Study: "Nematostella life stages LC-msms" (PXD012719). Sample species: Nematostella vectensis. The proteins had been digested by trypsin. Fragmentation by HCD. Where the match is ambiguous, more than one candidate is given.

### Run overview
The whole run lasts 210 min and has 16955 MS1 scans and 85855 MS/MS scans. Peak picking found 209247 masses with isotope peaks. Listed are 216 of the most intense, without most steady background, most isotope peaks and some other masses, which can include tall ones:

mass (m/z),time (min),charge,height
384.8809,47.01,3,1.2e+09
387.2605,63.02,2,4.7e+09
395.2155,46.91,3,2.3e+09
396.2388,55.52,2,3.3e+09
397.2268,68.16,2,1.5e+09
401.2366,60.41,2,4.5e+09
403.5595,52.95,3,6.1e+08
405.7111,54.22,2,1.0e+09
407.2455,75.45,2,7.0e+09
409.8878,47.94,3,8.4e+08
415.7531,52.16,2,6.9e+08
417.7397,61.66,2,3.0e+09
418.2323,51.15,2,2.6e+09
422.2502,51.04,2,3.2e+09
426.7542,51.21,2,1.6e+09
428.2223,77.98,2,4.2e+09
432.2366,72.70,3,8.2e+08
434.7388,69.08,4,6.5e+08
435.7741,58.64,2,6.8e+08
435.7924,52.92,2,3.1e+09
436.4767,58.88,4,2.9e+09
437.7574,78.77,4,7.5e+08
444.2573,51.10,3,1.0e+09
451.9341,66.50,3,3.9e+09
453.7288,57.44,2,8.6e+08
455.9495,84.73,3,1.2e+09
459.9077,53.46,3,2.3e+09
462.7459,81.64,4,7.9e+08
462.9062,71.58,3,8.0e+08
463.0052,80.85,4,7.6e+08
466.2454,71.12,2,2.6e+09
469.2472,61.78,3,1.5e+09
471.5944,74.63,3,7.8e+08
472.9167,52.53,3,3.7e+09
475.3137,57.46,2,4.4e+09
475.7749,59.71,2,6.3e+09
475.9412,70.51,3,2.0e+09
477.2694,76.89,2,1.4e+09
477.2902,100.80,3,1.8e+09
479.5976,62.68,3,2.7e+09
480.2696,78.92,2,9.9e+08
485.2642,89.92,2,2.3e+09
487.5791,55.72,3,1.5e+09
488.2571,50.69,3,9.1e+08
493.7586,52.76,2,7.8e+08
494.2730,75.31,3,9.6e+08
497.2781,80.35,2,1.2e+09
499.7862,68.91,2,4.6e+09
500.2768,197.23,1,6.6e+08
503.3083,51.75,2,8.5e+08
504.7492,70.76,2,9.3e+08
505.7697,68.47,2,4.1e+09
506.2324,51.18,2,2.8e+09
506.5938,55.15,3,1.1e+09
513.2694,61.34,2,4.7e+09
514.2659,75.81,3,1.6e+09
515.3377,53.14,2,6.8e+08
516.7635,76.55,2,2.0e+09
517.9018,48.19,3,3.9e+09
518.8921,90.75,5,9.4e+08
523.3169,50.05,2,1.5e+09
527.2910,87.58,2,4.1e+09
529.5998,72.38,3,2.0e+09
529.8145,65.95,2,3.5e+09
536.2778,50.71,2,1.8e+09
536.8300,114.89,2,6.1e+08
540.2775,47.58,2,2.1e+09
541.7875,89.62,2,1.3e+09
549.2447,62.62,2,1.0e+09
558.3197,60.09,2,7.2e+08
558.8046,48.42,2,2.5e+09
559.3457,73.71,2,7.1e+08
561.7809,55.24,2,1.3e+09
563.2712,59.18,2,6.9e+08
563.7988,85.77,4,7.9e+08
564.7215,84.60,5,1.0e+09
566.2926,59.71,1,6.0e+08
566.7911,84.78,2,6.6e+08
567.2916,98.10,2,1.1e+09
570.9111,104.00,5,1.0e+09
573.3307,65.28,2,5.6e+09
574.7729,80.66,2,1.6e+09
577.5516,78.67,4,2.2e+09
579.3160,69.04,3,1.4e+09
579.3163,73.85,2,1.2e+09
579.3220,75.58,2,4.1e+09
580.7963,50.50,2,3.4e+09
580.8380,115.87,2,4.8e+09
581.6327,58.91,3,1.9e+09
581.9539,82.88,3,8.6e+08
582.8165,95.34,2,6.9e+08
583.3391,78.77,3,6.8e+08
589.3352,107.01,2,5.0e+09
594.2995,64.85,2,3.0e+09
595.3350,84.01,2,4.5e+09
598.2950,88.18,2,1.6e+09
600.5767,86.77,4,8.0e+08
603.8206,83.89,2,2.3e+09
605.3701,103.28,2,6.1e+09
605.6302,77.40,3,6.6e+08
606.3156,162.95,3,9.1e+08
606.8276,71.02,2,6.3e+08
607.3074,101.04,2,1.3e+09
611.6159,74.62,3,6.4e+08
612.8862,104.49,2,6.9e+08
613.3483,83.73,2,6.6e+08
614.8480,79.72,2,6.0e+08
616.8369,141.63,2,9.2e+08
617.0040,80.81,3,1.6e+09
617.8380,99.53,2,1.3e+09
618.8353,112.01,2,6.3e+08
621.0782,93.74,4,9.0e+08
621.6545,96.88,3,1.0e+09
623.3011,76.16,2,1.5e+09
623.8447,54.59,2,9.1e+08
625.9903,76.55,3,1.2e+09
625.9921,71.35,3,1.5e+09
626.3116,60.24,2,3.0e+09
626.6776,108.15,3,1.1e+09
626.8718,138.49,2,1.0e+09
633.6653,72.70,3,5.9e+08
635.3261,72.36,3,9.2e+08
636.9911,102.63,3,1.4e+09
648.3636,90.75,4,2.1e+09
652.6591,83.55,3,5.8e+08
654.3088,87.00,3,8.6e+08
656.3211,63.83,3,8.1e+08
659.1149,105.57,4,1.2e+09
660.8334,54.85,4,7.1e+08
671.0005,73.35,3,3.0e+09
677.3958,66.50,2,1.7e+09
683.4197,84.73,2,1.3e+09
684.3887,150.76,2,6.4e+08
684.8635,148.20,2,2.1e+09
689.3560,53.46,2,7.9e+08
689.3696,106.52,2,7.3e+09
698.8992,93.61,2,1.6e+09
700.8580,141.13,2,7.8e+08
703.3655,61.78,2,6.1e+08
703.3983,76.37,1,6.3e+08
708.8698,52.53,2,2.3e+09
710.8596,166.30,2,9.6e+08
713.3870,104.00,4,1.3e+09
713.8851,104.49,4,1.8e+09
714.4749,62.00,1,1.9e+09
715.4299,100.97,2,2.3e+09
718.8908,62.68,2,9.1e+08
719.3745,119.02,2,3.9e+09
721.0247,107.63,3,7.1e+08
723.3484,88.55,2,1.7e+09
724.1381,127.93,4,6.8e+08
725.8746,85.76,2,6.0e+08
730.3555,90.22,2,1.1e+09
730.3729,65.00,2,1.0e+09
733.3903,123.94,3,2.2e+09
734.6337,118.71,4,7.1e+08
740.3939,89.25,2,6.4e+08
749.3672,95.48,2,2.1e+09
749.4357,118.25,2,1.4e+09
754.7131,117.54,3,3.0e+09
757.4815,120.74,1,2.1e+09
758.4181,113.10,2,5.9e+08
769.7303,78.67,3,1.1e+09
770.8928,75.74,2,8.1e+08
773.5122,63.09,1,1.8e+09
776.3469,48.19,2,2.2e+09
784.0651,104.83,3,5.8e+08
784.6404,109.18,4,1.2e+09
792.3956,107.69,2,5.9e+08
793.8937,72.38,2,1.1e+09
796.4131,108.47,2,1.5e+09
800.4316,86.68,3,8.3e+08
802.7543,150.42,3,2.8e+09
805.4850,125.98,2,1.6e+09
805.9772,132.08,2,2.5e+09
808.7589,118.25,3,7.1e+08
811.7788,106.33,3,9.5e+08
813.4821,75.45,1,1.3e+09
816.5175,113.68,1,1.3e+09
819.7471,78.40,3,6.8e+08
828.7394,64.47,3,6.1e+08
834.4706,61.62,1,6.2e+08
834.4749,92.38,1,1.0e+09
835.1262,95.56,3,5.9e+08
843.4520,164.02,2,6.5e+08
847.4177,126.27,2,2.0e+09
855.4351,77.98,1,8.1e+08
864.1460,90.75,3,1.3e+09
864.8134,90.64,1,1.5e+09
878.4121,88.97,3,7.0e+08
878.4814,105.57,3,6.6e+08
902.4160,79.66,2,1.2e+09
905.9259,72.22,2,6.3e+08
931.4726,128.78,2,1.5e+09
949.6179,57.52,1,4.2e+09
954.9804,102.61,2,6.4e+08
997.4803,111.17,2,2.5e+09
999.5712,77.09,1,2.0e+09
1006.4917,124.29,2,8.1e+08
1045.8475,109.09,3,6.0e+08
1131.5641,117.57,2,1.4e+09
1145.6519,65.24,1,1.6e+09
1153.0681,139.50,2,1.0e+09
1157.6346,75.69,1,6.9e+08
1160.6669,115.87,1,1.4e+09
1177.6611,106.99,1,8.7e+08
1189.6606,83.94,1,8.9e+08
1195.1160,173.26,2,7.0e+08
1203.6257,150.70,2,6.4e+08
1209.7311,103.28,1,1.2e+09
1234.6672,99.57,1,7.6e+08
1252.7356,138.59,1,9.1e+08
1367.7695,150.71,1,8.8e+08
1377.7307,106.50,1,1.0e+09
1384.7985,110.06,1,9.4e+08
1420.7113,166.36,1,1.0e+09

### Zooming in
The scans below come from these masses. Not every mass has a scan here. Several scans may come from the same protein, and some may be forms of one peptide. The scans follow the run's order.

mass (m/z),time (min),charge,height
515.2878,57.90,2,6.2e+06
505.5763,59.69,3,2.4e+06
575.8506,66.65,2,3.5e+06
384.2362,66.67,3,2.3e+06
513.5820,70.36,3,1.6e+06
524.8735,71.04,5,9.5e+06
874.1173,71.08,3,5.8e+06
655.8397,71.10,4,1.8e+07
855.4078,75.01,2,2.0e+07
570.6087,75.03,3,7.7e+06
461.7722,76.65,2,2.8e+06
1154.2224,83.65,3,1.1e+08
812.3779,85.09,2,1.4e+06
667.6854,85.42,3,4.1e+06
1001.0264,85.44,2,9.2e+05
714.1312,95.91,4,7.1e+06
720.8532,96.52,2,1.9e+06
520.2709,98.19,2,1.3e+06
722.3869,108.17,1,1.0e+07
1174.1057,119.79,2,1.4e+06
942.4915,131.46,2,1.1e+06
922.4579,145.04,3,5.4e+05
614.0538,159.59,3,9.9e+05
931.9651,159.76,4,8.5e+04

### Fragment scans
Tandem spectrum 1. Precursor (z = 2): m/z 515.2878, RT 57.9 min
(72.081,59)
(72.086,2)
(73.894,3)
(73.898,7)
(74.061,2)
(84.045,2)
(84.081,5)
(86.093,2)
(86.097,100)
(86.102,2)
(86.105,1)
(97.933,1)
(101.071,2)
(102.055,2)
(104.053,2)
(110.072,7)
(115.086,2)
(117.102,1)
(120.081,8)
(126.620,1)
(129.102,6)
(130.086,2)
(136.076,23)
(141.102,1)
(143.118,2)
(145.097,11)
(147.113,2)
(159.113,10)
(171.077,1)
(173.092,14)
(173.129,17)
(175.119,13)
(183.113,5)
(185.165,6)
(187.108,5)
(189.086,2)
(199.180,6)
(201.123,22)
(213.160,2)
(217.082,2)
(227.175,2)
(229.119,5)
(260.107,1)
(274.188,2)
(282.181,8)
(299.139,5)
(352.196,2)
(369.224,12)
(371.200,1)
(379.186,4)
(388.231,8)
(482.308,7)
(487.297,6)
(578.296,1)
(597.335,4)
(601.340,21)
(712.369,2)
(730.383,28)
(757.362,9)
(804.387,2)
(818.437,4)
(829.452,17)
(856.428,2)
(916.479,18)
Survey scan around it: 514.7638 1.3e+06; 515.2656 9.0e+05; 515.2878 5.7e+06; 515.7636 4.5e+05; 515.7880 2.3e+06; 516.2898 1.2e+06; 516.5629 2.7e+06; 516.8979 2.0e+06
Candidate: ISVENVNVR
Conf.: 0.99
From: Cadherin domain-containing protein (NEMVEDRAFT_v1g167342, A7S7D3)
Peak identities:
| m/z | ion |
|---|---|
| 72.081 | imm(V) |
| 84.045 | imm(E-H2O) |
| 86.097 | imm(L/I) |
| 102.055 | imm(E) |
| 159.113 | SV-CO internal |
| 173.129 | a2 |
| 175.119 | y1 |
| 183.113 | b2-H2O |
| 187.108 | SV internal |
| 201.123 | b2 |
| 229.119 | VE internal |
| 274.188 | y2 |
| 282.181 | b3-H2O |
| 371.200 | y3-NH3 |
| 388.231 | y3 |
| 487.297 | y4 |
| 601.340 | y5 |
| 712.369 | y6-H2O |
| 730.383 | y6 |
| 829.452 | y7 |
| 916.479 | y8 |

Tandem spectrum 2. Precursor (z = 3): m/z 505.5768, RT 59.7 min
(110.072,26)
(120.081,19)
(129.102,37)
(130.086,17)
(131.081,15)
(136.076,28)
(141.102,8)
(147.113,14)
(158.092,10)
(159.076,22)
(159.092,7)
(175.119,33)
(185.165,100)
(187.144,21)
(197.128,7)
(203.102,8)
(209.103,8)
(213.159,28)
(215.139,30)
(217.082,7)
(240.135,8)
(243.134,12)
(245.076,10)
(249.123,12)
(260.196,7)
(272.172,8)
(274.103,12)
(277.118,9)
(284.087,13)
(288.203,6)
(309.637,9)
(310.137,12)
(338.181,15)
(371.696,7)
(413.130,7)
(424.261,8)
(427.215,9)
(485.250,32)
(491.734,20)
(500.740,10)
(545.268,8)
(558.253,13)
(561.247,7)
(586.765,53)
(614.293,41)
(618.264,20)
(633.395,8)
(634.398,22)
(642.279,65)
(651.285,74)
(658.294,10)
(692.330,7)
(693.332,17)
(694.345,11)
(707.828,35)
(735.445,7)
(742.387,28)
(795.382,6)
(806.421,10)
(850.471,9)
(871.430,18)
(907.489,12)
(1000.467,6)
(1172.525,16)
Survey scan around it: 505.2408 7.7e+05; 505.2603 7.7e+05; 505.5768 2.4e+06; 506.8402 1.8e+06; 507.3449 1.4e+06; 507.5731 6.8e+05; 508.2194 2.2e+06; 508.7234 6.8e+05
Candidate: VLEGDEEKEFYR picked at isotope +1
Conf.: 0.99
From: Uncharacterized protein (NEMVEDRAFT_v1g236578, A7RRT7)
Peak identities:
| m/z | ion |
|---|---|
| 120.081 | imm(F) |
| 136.076 | imm(Y) |
| 158.092 | y1-NH3 |
| 175.119 | y1 |
| 185.165 | a2 |
| 213.159 | b2 |
| 215.139 | LE-CO internal |
| 217.082 | DE-CO internal |
| 243.134 | LE internal |
| 245.076 | DE internal |
| 249.123 | EF-CO internal |
| 277.118 | EF internal |
| 338.181 | y2 |
| 371.696 | y5++ |
| 427.215 | y6-H2O++ |
| 485.250 | y3 |
| 491.734 | y7-H2O++ |
| 500.740 | y7++ |
| 558.253 | y8++ |
| 586.765 | y9++ |
| 614.293 | y4 |
| 642.279 | y10-H2O++ |
| 651.285 | y10++ |
| 707.828 | y11++ |
| 742.387 | y5 |
| 871.430 | y6 |
| 1000.467 | y7 |
| 1172.525 | y9 |

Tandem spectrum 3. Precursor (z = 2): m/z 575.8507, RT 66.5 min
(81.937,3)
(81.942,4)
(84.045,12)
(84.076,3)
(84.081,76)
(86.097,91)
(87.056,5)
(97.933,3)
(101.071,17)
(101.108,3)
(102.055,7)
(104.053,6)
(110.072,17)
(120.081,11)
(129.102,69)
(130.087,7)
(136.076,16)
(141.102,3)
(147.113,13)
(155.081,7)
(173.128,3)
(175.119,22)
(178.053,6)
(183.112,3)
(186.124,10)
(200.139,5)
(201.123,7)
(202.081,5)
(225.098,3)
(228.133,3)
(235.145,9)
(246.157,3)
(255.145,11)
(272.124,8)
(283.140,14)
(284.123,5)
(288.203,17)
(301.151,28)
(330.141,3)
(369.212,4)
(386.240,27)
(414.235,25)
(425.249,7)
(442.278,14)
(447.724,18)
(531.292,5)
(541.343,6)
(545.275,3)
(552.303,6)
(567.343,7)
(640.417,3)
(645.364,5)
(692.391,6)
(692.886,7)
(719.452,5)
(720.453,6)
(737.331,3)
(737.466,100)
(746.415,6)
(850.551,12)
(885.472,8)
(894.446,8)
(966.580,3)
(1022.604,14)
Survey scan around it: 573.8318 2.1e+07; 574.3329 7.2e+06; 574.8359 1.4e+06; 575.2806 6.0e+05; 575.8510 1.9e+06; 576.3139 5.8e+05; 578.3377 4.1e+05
Candidate: KGDIPVVPGLR
Conf.: 0.99
From: DOMON domain-containing protein (NEMVEDRAFT_v1g208842, A7S9I0)
Peak identities:
| m/z | ion |
|---|---|
| 84.081 | imm(K-NH3) |
| 86.097 | imm(L/I) |
| 101.108 | a1 |
| 155.081 | PG internal |
| 175.119 | y1 |
| 186.124 | b2 |
| 283.140 | b3-H2O |
| 284.123 | b3-NH3 |
| 288.203 | y2 |
| 301.151 | b3 |
| 386.240 | a4 |
| 414.235 | b4 |
| 425.249 | y4-NH3 |
| 442.278 | y4 |
| 541.343 | y5 |
| 567.343 | parent-NH3++ |
| 640.417 | y6 |
| 692.391 | b7-NH3 |
| 737.466 | y7 |
| 850.551 | y8 |
| 1022.604 | y10 |

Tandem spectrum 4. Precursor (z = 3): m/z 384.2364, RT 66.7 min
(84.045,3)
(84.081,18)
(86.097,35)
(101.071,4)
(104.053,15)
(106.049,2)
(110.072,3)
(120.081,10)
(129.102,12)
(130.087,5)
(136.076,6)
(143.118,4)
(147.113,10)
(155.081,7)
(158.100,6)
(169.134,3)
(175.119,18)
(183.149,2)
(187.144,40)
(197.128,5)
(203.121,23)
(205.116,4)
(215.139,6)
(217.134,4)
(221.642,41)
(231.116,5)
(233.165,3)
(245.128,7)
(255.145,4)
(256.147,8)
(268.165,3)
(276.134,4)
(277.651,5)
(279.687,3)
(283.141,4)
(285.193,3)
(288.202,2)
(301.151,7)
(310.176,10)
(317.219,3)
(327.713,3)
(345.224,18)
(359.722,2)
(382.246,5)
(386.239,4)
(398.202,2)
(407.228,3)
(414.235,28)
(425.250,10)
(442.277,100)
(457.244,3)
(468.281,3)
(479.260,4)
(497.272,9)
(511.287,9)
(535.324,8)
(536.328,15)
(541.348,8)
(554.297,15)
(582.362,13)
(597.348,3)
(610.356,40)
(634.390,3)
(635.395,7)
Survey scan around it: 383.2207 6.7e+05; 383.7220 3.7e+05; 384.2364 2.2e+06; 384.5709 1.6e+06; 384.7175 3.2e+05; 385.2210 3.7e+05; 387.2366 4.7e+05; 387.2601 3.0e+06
Same neutral mass as scan 3, at another charge and at about the same time. Recurring here: scan 3's b3, b4, y1, y2, y4 and y5.
Candidate: KGDIPVVPGLR
Conf.: 0.99
From: DOMON domain-containing protein (NEMVEDRAFT_v1g208842, A7S9I0)
Peak identities:
| m/z | ion |
|---|---|
| 84.081 | imm(K-NH3) |
| 86.097 | imm(L/I) |
| 155.081 | PG internal |
| 169.134 | PV-CO internal |
| 175.119 | y1 |
| 197.128 | PV internal |
| 221.642 | y4++ |
| 256.147 | b5++ |
| 268.165 | PGL internal |
| 283.141 | b3-H2O |
| 288.202 | y2 |
| 301.151 | b3 |
| 345.224 | y3 |
| 386.239 | a4 |
| 414.235 | b4 |
| 425.250 | y4-NH3 |
| 442.277 | y4 |
| 511.287 | b5 |
| 541.348 | y5 |
| 582.362 | a6 |
| 610.356 | b6 |

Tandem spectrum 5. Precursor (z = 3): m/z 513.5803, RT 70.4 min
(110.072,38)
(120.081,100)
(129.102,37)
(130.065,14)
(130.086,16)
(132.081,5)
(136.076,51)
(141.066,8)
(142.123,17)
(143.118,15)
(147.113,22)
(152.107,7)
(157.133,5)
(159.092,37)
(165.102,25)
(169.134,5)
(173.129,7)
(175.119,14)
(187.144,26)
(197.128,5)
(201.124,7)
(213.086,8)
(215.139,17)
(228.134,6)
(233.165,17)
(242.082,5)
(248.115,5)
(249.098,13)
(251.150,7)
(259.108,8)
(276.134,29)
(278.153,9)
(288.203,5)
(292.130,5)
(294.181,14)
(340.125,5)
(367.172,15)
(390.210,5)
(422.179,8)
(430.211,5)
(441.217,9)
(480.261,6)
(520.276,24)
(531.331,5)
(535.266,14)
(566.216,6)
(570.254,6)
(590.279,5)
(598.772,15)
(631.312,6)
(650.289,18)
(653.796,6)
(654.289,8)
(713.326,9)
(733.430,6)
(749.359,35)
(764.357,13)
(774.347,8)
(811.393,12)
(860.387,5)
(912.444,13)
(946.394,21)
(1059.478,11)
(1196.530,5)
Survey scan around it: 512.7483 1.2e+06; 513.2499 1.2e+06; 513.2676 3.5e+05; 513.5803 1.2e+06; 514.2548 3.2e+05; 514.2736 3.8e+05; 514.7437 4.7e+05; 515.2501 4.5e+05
Candidate: LTQHIGDGFEYMK
Conf.: 0.99
From: Spermidine synthase (NEMVEDRAFT_v1g165376, A7S1R0)
Peak identities:
| m/z | ion |
|---|---|
| 110.072 | imm(H) |
| 120.081 | imm(F) |
| 129.102 | y1-H2O |
| 130.086 | y1-NH3 |
| 136.076 | imm(Y) |
| 147.113 | y1 |
| 187.144 | a2 |
| 197.128 | b2-H2O |
| 215.139 | b2 |
| 251.150 | HI internal |
| 278.153 | y2 |
| 367.172 | TQH internal |
| 441.217 | y3 |
| 480.261 | b4 |
| 570.254 | y4 |
| 598.772 | y10++ |
| 653.796 | y11-H2O++ |
| 654.289 | y11-NH3++ |
| 713.326 | y12++ |
| 774.347 | y6 |
| 946.394 | y8 |
| 1059.478 | y9 |
| 1196.530 | y10 |

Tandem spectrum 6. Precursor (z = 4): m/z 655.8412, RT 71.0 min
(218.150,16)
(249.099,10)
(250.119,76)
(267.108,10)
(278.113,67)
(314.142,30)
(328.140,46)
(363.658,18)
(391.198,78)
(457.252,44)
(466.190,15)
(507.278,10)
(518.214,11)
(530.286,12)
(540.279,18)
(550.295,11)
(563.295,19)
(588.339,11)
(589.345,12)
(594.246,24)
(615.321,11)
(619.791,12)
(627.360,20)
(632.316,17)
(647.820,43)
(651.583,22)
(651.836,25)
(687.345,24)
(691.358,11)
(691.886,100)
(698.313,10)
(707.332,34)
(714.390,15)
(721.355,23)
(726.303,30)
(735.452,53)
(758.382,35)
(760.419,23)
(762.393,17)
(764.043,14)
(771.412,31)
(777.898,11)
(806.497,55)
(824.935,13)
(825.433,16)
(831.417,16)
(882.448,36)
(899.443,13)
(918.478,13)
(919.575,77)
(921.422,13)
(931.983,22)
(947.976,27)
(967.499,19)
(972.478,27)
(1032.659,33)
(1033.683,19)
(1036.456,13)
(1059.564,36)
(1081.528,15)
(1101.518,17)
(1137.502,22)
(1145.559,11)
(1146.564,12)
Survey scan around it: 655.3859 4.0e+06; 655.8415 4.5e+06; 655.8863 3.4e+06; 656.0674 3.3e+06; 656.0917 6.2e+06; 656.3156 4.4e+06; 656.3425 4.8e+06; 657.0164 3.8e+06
Candidate: KGPEQFAVDEHPRPETTIEQLAK
Conf.: 0.99
From: Uncharacterized protein (NEMVEDRAFT_v1g188937, A7SEN0)
Peak identities:
| m/z | ion |
|---|---|
| 218.150 | y2 |
| 507.278 | y13+++ |
| 540.279 | b5 |
| 550.295 | y14+++ |
| 588.339 | y5 |
| 619.791 | b11++ |
| 651.583 | parent-NH3++++ |
| 651.836 | parent-NH3++++ isotope |
| 687.345 | b6 |
| 691.886 | y12++ |
| 721.355 | b19+++ |
| 758.382 | b7 |
| 760.419 | y13++ |
| 764.043 | b20+++ |
| 824.935 | y14++ |
| 825.433 | y14++ isotope |
| 831.417 | y22+++ |
| 882.448 | y15++ |
| 931.983 | y16++ |
| 967.499 | y17++ |
| 972.478 | b9 |
| 1081.528 | b19++ |
| 1101.518 | b10 |
| 1145.559 | b20++ |

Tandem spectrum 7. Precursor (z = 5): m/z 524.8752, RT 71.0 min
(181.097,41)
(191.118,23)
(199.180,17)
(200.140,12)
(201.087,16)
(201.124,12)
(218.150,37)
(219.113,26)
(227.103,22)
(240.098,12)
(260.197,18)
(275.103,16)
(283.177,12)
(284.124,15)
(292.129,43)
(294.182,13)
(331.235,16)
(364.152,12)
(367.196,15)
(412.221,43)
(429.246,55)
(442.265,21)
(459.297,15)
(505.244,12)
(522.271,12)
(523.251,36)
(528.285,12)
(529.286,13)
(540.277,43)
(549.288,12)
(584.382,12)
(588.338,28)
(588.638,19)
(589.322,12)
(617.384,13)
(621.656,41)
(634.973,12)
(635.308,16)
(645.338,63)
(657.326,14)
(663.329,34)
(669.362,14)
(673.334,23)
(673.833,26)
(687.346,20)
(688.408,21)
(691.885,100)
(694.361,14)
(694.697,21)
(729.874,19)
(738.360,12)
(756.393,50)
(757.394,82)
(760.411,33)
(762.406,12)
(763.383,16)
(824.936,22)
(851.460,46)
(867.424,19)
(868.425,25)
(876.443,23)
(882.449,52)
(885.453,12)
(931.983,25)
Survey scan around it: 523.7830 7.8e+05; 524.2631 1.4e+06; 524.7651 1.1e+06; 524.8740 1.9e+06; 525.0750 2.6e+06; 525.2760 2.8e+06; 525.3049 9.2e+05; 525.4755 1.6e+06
Same neutral mass as scan 6, at another charge and at about the same time. Shared peaks include that scan's b6, y2, y5, y12++, y13++, y14++, y15++ and y16++.
Candidate: KGPEQFAVDEHPRPETTIEQLAK
Conf.: 0.99
From: Uncharacterized protein (NEMVEDRAFT_v1g188937, A7SEN0)
Peak identities:
| m/z | ion |
|---|---|
| 191.118 | FA-CO internal |
| 200.140 | y2-H2O |
| 201.124 | y2-NH3 |
| 218.150 | y2 |
| 219.113 | FA internal |
| 227.103 | PE internal |
| 283.177 | b3 |
| 284.124 | GPE internal |
| 331.235 | y3 |
| 412.221 | b4 |
| 429.246 | y11+++ |
| 442.265 | y4-NH3 |
| 459.297 | y4 |
| 522.271 | b5-H2O |
| 523.251 | b5-NH3 |
| 540.277 | b5 |
| 588.338 | y5 |
| 588.638 | y15+++ |
| 621.656 | y16+++ |
| 645.338 | y17+++ |
| 687.346 | b6 |
| 691.885 | y12++ |
| 694.361 | y18+++ |
| 694.697 | y18+++ isotope |
| 760.411 | y13++ |
| 824.936 | y14++ |
| 882.449 | y15++ |
| 931.983 | y16++ |

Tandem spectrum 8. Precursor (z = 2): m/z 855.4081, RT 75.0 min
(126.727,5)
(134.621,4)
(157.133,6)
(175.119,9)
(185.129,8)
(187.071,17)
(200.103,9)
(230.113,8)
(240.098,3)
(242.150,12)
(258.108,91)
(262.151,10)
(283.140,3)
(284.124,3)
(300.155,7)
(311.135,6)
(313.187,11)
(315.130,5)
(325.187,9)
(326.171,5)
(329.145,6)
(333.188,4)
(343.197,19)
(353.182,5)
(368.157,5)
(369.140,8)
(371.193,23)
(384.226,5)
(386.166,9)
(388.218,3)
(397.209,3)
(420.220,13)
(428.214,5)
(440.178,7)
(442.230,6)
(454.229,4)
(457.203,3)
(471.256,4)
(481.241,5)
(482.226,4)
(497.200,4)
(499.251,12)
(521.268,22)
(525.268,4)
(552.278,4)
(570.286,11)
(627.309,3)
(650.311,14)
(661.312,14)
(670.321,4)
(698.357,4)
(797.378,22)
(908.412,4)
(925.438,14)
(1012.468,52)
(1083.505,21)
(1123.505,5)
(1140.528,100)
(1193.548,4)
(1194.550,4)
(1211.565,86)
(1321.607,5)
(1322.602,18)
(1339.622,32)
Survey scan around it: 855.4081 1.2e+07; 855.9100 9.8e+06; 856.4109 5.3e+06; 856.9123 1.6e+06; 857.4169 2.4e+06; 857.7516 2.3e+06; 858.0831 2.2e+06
Candidate: ADALQAGASQFETSASR
Conf.: 0.99
From: V-SNARE coiled-coil homology domain-containing protein (NEMVEDRAFT_v1g57994, A7S1M0)
Peak identities:
| m/z | ion |
|---|---|
| 157.133 | AL-CO internal |
| 175.119 | y1 |
| 185.129 | AL internal |
| 187.071 | b2 |
| 200.103 | QA internal |
| 230.113 | a3 |
| 240.098 | b3-H2O |
| 242.150 | LQ internal |
| 258.108 | b3 |
| 262.151 | y2 |
| 300.155 | DAL internal |
| 313.187 | ALQ internal |
| 333.188 | y3 |
| 343.197 | a4 |
| 353.182 | b4-H2O |
| 371.193 | b4 |
| 384.226 | ALQA internal |
| 420.220 | y4 |
| 428.214 | DALQ internal |
| 471.256 | a5 |
| 481.241 | b5-H2O |
| 482.226 | b5-NH3 |
| 499.251 | b5 |
| 521.268 | y5 |
| 552.278 | b6-H2O |
| 570.286 | b6 |
| 627.309 | b7 |
| 650.311 | y6 |
| 661.312 | y13-H2O++ |
| 670.321 | y13++ |
| 797.378 | y7 |
| 908.412 | y8-NH3 |
| 925.438 | y8 |
| 1012.468 | y9 |
| 1083.505 | y10 |
| 1123.505 | y11-NH3 |
| 1140.528 | y11 |
| 1193.548 | y12-H2O |
| 1194.550 | y12-H2O isotope |
| 1211.565 | y12 |
| 1321.607 | y13-H2O |
| 1322.602 | y13-NH3 |
| 1339.622 | y13 |

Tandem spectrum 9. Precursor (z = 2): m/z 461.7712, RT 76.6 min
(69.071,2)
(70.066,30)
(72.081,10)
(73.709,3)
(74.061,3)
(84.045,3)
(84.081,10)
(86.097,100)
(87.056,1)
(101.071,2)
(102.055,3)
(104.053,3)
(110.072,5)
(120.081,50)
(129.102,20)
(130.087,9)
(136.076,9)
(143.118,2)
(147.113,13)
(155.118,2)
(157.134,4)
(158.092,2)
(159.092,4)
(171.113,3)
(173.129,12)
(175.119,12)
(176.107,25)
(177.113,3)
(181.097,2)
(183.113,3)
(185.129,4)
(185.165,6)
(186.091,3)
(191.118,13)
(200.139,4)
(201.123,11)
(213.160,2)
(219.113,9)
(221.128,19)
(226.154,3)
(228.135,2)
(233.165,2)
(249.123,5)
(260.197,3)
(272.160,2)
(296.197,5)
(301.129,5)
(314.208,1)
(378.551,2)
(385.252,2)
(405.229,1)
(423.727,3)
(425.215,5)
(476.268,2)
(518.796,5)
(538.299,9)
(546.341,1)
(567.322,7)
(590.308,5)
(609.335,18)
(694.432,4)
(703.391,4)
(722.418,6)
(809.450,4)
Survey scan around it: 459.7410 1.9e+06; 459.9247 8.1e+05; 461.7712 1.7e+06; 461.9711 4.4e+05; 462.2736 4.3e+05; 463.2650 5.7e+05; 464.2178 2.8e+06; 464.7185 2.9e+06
Candidate: LSIAISYR
Conf.: 0.99
From: Leukotriene A(4) hydrolase (NEMVEDRAFT_v1g247046, A7SS27)
Peak identities:
| m/z | ion |
|---|---|
| 86.097 | imm(L/I) |
| 136.076 | imm(Y) |
| 158.092 | y1-NH3 |
| 173.129 | a2 |
| 175.119 | y1 |
| 183.113 | b2-H2O |
| 201.123 | b2 |
| 272.160 | SIA internal |
| 296.197 | b3-H2O |
| 314.208 | b3 |
| 405.229 | y7++ |
| 425.215 | y3 |
| 538.299 | y4 |
| 609.335 | y5 |
| 722.418 | y6 |
| 809.450 | y7 |

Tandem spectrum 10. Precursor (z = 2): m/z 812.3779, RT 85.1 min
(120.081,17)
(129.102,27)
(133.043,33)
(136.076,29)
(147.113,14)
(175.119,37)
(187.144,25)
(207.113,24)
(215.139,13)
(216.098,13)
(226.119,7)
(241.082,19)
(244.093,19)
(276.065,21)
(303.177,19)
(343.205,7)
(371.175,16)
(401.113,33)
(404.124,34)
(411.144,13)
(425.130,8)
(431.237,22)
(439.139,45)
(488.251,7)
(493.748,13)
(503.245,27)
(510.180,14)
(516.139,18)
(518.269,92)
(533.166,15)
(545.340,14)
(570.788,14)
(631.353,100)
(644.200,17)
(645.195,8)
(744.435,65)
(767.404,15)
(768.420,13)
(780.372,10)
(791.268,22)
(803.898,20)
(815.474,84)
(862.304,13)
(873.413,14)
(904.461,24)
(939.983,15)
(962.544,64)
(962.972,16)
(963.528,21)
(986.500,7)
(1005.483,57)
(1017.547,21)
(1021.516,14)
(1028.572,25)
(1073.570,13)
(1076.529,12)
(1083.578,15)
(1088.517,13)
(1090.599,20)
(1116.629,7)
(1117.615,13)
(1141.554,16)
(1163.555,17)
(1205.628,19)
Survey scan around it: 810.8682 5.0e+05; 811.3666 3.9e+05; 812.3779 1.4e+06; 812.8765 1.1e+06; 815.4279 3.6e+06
Candidate: EEC[Carbamidomethyl]DQFALLSQQR
Conf.: 0.99
From: Uncharacterized protein (NEMVEDRAFT_v1g188937, A7SEN0)
Peak identities:
| m/z | ion |
|---|---|
| 120.081 | imm(F) |
| 133.043 | imm(C(cam)) |
| 175.119 | y1 |
| 216.098 | SQ internal |
| 241.082 | b2-H2O |
| 244.093 | DQ internal |
| 276.065 | C[Carbamidomethyl]D internal |
| 303.177 | y2 |
| 401.113 | b3-H2O |
| 404.124 | C[Carbamidomethyl]DQ internal |
| 431.237 | y3 |
| 516.139 | b4-H2O |
| 518.269 | y4 |
| 533.166 | EC[Carbamidomethyl]DQ internal |
| 631.353 | y5 |
| 644.200 | b5-H2O |
| 744.435 | y6 |
| 791.268 | b6-H2O |
| 815.474 | y7 |
| 862.304 | b7-H2O |
| 962.544 | y8 |
| 1073.570 | y9-NH3 |
| 1090.599 | y9 |
| 1205.628 | y10 |

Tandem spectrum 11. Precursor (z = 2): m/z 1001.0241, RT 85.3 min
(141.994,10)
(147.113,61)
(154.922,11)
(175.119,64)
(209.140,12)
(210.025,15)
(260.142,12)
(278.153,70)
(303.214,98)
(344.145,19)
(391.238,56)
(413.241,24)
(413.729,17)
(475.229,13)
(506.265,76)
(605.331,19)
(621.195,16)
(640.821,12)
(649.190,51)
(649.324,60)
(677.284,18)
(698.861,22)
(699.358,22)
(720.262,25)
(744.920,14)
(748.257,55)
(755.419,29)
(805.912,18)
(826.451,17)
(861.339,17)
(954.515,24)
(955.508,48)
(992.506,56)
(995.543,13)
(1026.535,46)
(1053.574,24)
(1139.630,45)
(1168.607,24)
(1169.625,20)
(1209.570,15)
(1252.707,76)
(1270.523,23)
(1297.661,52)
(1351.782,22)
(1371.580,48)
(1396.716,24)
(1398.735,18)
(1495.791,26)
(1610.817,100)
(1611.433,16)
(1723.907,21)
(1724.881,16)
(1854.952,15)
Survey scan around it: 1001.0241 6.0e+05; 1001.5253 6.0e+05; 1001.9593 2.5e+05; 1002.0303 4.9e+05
Candidate: RLQQTQAQVDEVVDIMK
Conf.: 0.99
From: V-SNARE coiled-coil homology domain-containing protein (NEMVEDRAFT_v1g57994, A7S1M0)
Peak identities:
| m/z | ion |
|---|---|
| 147.113 | y1 |
| 260.142 | y2-H2O |
| 278.153 | y2 |
| 344.145 | VDE internal |
| 391.238 | y3 |
| 506.265 | y4 |
| 605.331 | y5 |
| 640.821 | b11-NH3++ |
| 649.324 | b11++ |
| 698.861 | b12++ |
| 699.358 | b12++ isotope |
| 755.419 | b6 |
| 805.912 | b14++ |
| 826.451 | b7 |
| 954.515 | b8 |
| 992.506 | parent-NH3++ |
| 1053.574 | b9 |
| 1168.607 | b10 |
| 1297.661 | b11 |
| 1396.716 | b12 |
| 1495.791 | b13 |
| 1610.817 | b14 |
| 1723.907 | b15 |
| 1854.952 | b16 |

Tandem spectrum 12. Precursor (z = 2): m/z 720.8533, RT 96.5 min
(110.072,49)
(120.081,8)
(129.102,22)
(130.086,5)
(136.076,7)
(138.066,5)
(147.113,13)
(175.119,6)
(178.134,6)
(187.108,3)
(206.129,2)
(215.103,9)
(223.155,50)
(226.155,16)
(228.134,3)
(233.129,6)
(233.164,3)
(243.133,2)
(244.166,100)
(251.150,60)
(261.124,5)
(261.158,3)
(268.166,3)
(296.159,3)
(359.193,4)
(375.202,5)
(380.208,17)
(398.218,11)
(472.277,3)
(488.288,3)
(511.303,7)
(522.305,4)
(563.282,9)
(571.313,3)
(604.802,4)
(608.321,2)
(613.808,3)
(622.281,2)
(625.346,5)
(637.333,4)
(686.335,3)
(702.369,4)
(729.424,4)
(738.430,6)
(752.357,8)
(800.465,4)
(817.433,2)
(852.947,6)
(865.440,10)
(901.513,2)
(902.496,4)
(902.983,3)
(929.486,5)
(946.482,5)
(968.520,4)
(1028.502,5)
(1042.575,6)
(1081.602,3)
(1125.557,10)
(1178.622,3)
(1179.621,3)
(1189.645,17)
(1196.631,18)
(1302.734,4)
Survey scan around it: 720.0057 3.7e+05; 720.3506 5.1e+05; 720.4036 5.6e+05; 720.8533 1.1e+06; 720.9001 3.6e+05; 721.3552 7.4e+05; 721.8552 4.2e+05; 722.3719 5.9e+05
Candidate: VDTPYLDDLAYR
Conf.: 0.90
From: DOMON domain-containing protein (NEMVEDRAFT_v1g208842, A7S9I0)
Peak identities:
| m/z | ion |
|---|---|
| 136.076 | imm(Y) |
| 175.119 | y1 |
| 187.108 | a2 |
| 215.103 | b2 |
| 522.305 | y4 |
| 563.282 | y9++ |
| 604.802 | y10-H2O++ |
| 613.808 | y10++ |
| 637.333 | y5 |
| 752.357 | y6 |
| 865.440 | y7 |
| 1028.502 | y8 |
| 1125.557 | y9 |

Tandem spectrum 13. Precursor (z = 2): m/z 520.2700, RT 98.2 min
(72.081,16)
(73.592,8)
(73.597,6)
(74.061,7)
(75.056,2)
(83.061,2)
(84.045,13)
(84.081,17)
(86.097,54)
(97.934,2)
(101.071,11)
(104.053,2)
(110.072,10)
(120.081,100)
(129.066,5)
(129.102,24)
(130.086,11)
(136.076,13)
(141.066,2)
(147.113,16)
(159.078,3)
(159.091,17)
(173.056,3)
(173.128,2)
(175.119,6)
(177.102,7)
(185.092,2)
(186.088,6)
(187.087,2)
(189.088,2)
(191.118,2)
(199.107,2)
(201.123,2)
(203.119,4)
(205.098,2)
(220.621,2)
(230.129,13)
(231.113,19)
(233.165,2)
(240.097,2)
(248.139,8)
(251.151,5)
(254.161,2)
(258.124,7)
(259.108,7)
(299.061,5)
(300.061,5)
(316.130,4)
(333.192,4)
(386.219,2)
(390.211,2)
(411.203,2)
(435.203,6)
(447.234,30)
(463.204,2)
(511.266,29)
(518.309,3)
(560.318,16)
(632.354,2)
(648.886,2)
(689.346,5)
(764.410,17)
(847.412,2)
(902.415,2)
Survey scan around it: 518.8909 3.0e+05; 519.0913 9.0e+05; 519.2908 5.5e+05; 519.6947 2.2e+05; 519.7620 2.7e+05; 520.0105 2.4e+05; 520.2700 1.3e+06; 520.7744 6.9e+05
Candidate: QFGFIGGWK
Conf.: 0.99
From: Leukotriene A(4) hydrolase (NEMVEDRAFT_v1g247046, A7SS27)
Peak identities:
| m/z | ion |
|---|---|
| 84.045 | imm(Q-NH3) |
| 84.081 | imm(K-NH3) |
| 86.097 | imm(L/I) |
| 101.071 | a1 |
| 120.081 | imm(F) |
| 129.102 | y1-H2O |
| 130.086 | y1-NH3 |
| 147.113 | y1 |
| 159.091 | imm(W) |
| 177.102 | FG-CO internal |
| 205.098 | FG internal |
| 248.139 | a2 |
| 258.124 | b2-H2O |
| 259.108 | b2-NH3 |
| 316.130 | b3-NH3 |
| 333.192 | y2 |
| 390.211 | y3 |
| 447.234 | y4 |
| 511.266 | parent-H2O++ |
| 560.318 | y5 |
| 689.346 | b7-H2O |
| 764.410 | y7 |

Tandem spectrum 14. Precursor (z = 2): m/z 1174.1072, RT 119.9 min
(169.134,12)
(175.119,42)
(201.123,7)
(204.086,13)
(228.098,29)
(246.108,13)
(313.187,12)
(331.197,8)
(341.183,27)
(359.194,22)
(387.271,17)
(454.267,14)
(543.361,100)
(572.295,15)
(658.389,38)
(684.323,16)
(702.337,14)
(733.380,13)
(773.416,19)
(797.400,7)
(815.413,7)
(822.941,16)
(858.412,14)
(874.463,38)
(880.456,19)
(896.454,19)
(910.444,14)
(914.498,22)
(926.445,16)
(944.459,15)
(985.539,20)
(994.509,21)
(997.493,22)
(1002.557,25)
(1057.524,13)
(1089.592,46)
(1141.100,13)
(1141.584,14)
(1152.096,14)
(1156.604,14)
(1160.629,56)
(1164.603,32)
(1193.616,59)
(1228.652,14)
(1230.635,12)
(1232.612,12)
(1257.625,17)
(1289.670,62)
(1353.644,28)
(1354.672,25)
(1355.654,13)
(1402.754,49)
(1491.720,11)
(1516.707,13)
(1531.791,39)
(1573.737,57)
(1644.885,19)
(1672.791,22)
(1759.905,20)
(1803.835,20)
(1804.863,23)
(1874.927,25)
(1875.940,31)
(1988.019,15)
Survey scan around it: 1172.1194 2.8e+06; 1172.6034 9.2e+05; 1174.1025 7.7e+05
Candidate: GSTILDDLELEASKTDDGVVIR picked at isotope +1
Conf.: 0.99
From: Cadherin domain-containing protein (NEMVEDRAFT_v1g167342, A7S7D3)
Peak identities:
| m/z | ion |
|---|---|
| 175.119 | y1 |
| 228.098 | b3-H2O |
| 246.108 | b3 |
| 331.197 | a4 |
| 341.183 | b4-H2O |
| 359.194 | b4 |
| 387.271 | y3 |
| 454.267 | b5-H2O |
| 543.361 | y5 |
| 572.295 | y11-NH3++ |
| 658.389 | y6 |
| 684.323 | b7-H2O |
| 702.337 | b7 |
| 773.416 | y7 |
| 797.400 | b8-H2O |
| 815.413 | b8 |
| 822.941 | y15++ |
| 874.463 | y8 |
| 880.456 | y16++ |
| 926.445 | b9-H2O |
| 944.459 | b9 |
| 985.539 | y9-NH3 |
| 994.509 | y18++ |
| 1002.557 | y9 |
| 1089.592 | y10 |
| 1160.629 | y11 |
| 1164.603 | parent-H2O++ |
| 1257.625 | b12 |
| 1289.670 | y12 |
| 1402.754 | y13 |
| 1531.791 | y14 |
| 1644.885 | y15 |
| 1759.905 | y16 |
| 1803.835 | b17 |
| 1874.927 | y17 |
| 1875.940 | y17 isotope |
| 1988.019 | y18 |

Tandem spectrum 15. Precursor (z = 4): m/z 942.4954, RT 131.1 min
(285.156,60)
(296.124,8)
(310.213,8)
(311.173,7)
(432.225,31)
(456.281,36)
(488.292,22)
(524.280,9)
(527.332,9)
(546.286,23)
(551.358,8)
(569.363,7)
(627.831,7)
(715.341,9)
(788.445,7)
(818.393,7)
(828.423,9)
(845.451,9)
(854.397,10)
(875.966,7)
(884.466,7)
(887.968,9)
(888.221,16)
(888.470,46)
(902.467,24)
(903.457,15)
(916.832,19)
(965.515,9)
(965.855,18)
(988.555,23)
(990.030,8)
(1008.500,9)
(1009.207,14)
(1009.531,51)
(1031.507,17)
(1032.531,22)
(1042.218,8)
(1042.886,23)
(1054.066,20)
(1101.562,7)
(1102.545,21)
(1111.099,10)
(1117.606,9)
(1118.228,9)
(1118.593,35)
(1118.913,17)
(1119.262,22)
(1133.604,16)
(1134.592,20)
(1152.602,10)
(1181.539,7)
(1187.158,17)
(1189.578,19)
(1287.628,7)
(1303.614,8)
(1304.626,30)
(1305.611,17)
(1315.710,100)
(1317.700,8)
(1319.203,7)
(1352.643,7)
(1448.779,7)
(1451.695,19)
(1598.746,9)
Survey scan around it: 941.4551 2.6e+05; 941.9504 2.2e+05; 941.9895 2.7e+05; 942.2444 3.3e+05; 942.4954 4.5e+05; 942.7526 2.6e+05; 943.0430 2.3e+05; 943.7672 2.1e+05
Candidate: ESPVNNVMFLDEAVIKVEPALSQHESLNFPVGVR picked at isotope +2
Conf.: 0.65
Could also be: ESPVNN[Deamidated]VMFLDEAVIKVEPALSQHESLNFPVGVR picked at isotope +1 (confidence 0.15); ESPVN[Deamidated]NVMFLDEAVIKVEPALSQHESLNFPVGVR picked at isotope +1 (confidence 0.10)
The 1 Da shift has two readings: isotope or deamidation.
From: Cadherin domain-containing protein (NEMVEDRAFT_v1g167342, A7S7D3)
Peak identities (top candidate):
| m/z | ion |
|---|---|
| 296.124 | b3-H2O |
| 527.332 | y5 |
| 627.831 | y11++ |
| 788.445 | y7 |
| 875.966 | y16++ |
| 887.968 | y32++++ |
| 888.221 | y32++++ isotope |
| 888.470 | y32++++ 2nd isotope |
| 965.515 | y26+++ |
| 965.855 | y26+++ isotope |
| 988.555 | y9 |
| 990.030 | y18++ |
| 1009.207 | y27+++ |
| 1042.218 | y28+++ |
| 1054.066 | y19++ |
| 1117.606 | y10 |
| 1187.158 | y22-NH3++ |
| 1317.700 | y24++ |

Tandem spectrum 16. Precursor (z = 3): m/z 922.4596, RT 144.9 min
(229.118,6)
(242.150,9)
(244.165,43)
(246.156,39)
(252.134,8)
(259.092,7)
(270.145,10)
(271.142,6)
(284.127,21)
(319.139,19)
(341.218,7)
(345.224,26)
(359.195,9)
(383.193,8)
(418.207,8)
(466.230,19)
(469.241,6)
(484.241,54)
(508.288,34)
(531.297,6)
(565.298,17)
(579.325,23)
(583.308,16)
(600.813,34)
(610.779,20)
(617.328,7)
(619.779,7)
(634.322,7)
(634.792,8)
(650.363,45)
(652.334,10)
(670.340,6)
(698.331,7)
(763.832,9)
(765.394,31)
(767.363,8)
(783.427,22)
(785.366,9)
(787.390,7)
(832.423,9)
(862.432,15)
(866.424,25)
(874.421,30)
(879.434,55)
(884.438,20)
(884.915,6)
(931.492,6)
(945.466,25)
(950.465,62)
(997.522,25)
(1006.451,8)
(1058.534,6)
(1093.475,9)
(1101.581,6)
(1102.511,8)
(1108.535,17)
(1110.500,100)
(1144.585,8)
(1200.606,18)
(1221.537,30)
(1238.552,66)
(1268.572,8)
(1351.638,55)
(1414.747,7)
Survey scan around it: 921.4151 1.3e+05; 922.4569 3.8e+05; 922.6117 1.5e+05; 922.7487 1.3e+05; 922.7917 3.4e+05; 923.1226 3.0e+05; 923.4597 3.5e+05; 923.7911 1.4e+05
Candidate: VDPATVDSVIFGNVLQC[Carbamidomethyl]ANDAAYVAR
Conf.: 0.99
From: Uncharacterized protein (NEMVEDRAFT_v1g188937, A7SEN0)
Peak identities:
| m/z | ion |
|---|---|
| 242.150 | LQ internal |
| 246.156 | y2 |
| 252.134 | PAT-H2O internal |
| 270.145 | PAT internal |
| 271.142 | GNV internal |
| 319.139 | FGN internal |
| 341.218 | VLQ internal |
| 345.224 | y3 |
| 383.193 | b4 |
| 418.207 | FGNV internal |
| 466.230 | b5-H2O |
| 484.241 | b5 |
| 508.288 | y4 |
| 565.298 | b6-H2O |
| 579.325 | y5 |
| 583.308 | b6 |
| 610.779 | y11-H2O++ |
| 619.779 | y11++ |
| 650.363 | y6 |
| 670.340 | a7 |
| 698.331 | b7 |
| 765.394 | y7 |
| 767.363 | b8-H2O |
| 785.366 | b8 |
| 866.424 | b9-H2O |
| 879.434 | y8 |
| 884.438 | b9 |
| 884.915 | y16++ |
| 950.465 | y9 |
| 997.522 | b10 |
| 1093.475 | y10-NH3 |
| 1110.500 | y10 |
| 1144.585 | b11 |
| 1221.537 | y11-NH3 |
| 1238.552 | y11 |
| 1351.638 | y12 |

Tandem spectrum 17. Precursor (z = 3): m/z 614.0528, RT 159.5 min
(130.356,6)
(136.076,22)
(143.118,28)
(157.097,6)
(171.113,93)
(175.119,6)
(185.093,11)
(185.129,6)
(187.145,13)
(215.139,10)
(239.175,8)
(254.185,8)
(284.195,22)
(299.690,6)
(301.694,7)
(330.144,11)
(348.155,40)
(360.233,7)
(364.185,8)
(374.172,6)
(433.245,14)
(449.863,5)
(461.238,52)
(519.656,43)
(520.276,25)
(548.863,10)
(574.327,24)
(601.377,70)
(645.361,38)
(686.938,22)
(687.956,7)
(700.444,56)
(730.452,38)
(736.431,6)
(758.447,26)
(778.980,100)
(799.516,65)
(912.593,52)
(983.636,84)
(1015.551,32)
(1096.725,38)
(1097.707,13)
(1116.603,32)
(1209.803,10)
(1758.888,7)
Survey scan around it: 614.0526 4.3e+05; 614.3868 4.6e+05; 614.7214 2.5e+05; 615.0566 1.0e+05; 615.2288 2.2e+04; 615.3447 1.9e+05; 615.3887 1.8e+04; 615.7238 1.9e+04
Candidate: VAIPSYLIALVVGALKGR
Conf.: 0.99
From: Leukotriene A(4) hydrolase (NEMVEDRAFT_v1g247046, A7SS27)
Peak identities:
| m/z | ion |
|---|---|
| 136.076 | imm(Y) |
| 143.118 | a2 |
| 157.097 | VG internal |
| 171.113 | b2 |
| 175.119 | y1 |
| 185.093 | PS internal |
| 185.129 | AI internal |
| 284.195 | b3 |
| 330.144 | PSY-H2O internal |
| 348.155 | PSY internal |
| 360.233 | y3 |
| 364.185 | SYL internal |
| 461.238 | IPSY internal |
| 519.656 | y15+++ |
| 548.863 | y11++ |
| 574.327 | PSYLI internal |
| 601.377 | y6 |
| 645.361 | PSYLIA internal |
| 686.938 | y13++ |
| 700.444 | y7 |
| 730.452 | y14++ |
| 778.980 | y15++ |
| 799.516 | y8 |
| 912.593 | y9 |
| 983.636 | y10 |
| 1096.725 | y11 |
| 1209.803 | y12 |

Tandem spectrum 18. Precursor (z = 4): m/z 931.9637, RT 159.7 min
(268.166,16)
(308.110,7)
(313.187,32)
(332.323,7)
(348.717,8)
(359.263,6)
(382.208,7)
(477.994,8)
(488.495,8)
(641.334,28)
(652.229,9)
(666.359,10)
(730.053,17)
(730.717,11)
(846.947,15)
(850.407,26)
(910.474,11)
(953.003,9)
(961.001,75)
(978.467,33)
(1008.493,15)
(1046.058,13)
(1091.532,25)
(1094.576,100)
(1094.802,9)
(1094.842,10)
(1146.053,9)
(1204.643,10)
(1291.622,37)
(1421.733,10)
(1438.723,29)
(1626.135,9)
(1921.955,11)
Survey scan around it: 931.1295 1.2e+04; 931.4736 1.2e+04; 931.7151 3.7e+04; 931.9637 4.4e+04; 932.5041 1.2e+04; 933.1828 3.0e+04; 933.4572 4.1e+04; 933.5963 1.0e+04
Candidate: MEDTLWQGLTDMLPGLPMGITAENLAEKYNITR picked at isotope +3
Conf.: 0.60
From: Uncharacterized protein (NEMVEDRAFT_v1g188937, A7SEN0), if the peptide is right
Peak identities:
| m/z | ion |
|---|---|
| 268.166 | LPG internal |
| 666.359 | y5 |
| 730.053 | y20+++ |
| 846.947 | y15++ |
| 961.001 | y17++ |
| 1046.058 | y19++ |
| 1094.576 | y20++ |
| 1204.643 | y10-NH3 |
| 1421.733 | y12 |

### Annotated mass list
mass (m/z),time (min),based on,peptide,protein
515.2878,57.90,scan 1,ISVENVNVR,Cadherin domain-containing protein (A7S7D3)
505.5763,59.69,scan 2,VLEGDEEKEFYR picked at isotope +1,Uncharacterized protein (A7RRT7)
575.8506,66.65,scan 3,KGDIPVVPGLR,DOMON domain-containing protein (A7S9I0)
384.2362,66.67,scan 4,KGDIPVVPGLR,DOMON domain-containing protein (A7S9I0)
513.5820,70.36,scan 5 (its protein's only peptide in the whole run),LTQHIGDGFEYMK,Spermidine synthase (A7S1R0) (rests on one peptide)
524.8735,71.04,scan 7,KGPEQFAVDEHPRPETTIEQLAK,Uncharacterized protein (A7SEN0)
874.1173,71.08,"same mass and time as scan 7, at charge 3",KGPEQFAVDEHPRPETTIEQLAK,Uncharacterized protein (A7SEN0)
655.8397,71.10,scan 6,KGPEQFAVDEHPRPETTIEQLAK,Uncharacterized protein (A7SEN0)
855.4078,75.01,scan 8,ADALQAGASQFETSASR,V-SNARE coiled-coil homology domain-containing protein (A7S1M0)
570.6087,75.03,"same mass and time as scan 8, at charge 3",ADALQAGASQFETSASR,V-SNARE coiled-coil homology domain-containing protein (A7S1M0)
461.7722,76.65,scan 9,LSIAISYR,Leukotriene A(4) hydrolase (A7SS27)
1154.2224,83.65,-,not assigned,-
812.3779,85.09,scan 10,EEC[Carbamidomethyl]DQFALLSQQR,Uncharacterized protein (A7SEN0)
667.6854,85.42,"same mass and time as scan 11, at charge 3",RLQQTQAQVDEVVDIMK,V-SNARE coiled-coil homology domain-containing protein (A7S1M0)
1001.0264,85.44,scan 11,RLQQTQAQVDEVVDIMK,V-SNARE coiled-coil homology domain-containing protein (A7S1M0)
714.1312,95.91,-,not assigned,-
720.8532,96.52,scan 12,VDTPYLDDLAYR,DOMON domain-containing protein (A7S9I0)
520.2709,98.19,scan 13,QFGFIGGWK,Leukotriene A(4) hydrolase (A7SS27)
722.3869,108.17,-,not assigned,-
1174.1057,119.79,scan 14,GSTILDDLELEASKTDDGVVIR picked at isotope +1,Cadherin domain-containing protein (A7S7D3)
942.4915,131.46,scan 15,ESPVNNVMFLDEAVIKVEPALSQHESLNFPVGVR picked at isotope +2 (uncertain),Cadherin domain-containing protein (A7S7D3)
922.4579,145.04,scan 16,VDPATVDSVIFGNVLQC[Carbamidomethyl]ANDAAYVAR,Uncharacterized protein (A7SEN0)
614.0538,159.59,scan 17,VAIPSYLIALVVGALKGR,Leukotriene A(4) hydrolase (A7SS27)
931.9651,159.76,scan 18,MEDTLWQGLTDMLPGLPMGITAENLAEKYNITR picked at isotope +3 (uncertain),"Uncharacterized protein (A7SEN0), if the peptide is right"

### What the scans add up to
- Scans 1, 14 and 15: 3 peptides of Cadherin domain-containing protein (NEMVEDRAFT_v1g167342, A7S7D3). These scans cover residues 323-331 and 756-811 of its 1003 residues.
- Scans 3, 4 and 12: 2 peptides of DOMON domain-containing protein (NEMVEDRAFT_v1g208842, A7S9I0). These scans cover residues 153-163 and 173-184 of its 239 residues.
- Scans 6, 7, 10 and 16: 3 peptides of Uncharacterized protein (NEMVEDRAFT_v1g188937, A7SEN0). These scans cover residues 46-71, 177-189 and 212-234 of its 397 residues. Scan 18 may belong here too.
- Scans 8 and 11: 2 peptides of V-SNARE coiled-coil homology domain-containing protein (NEMVEDRAFT_v1g57994, A7S1M0). These scans cover residues 5-21 and 41-57 of its 73 residues.
- Scans 9, 13 and 17: 3 peptides of Leukotriene A(4) hydrolase (NEMVEDRAFT_v1g247046, A7SS27). These scans cover residues 99-106, 194-211 and 338-346 of its 614 residues.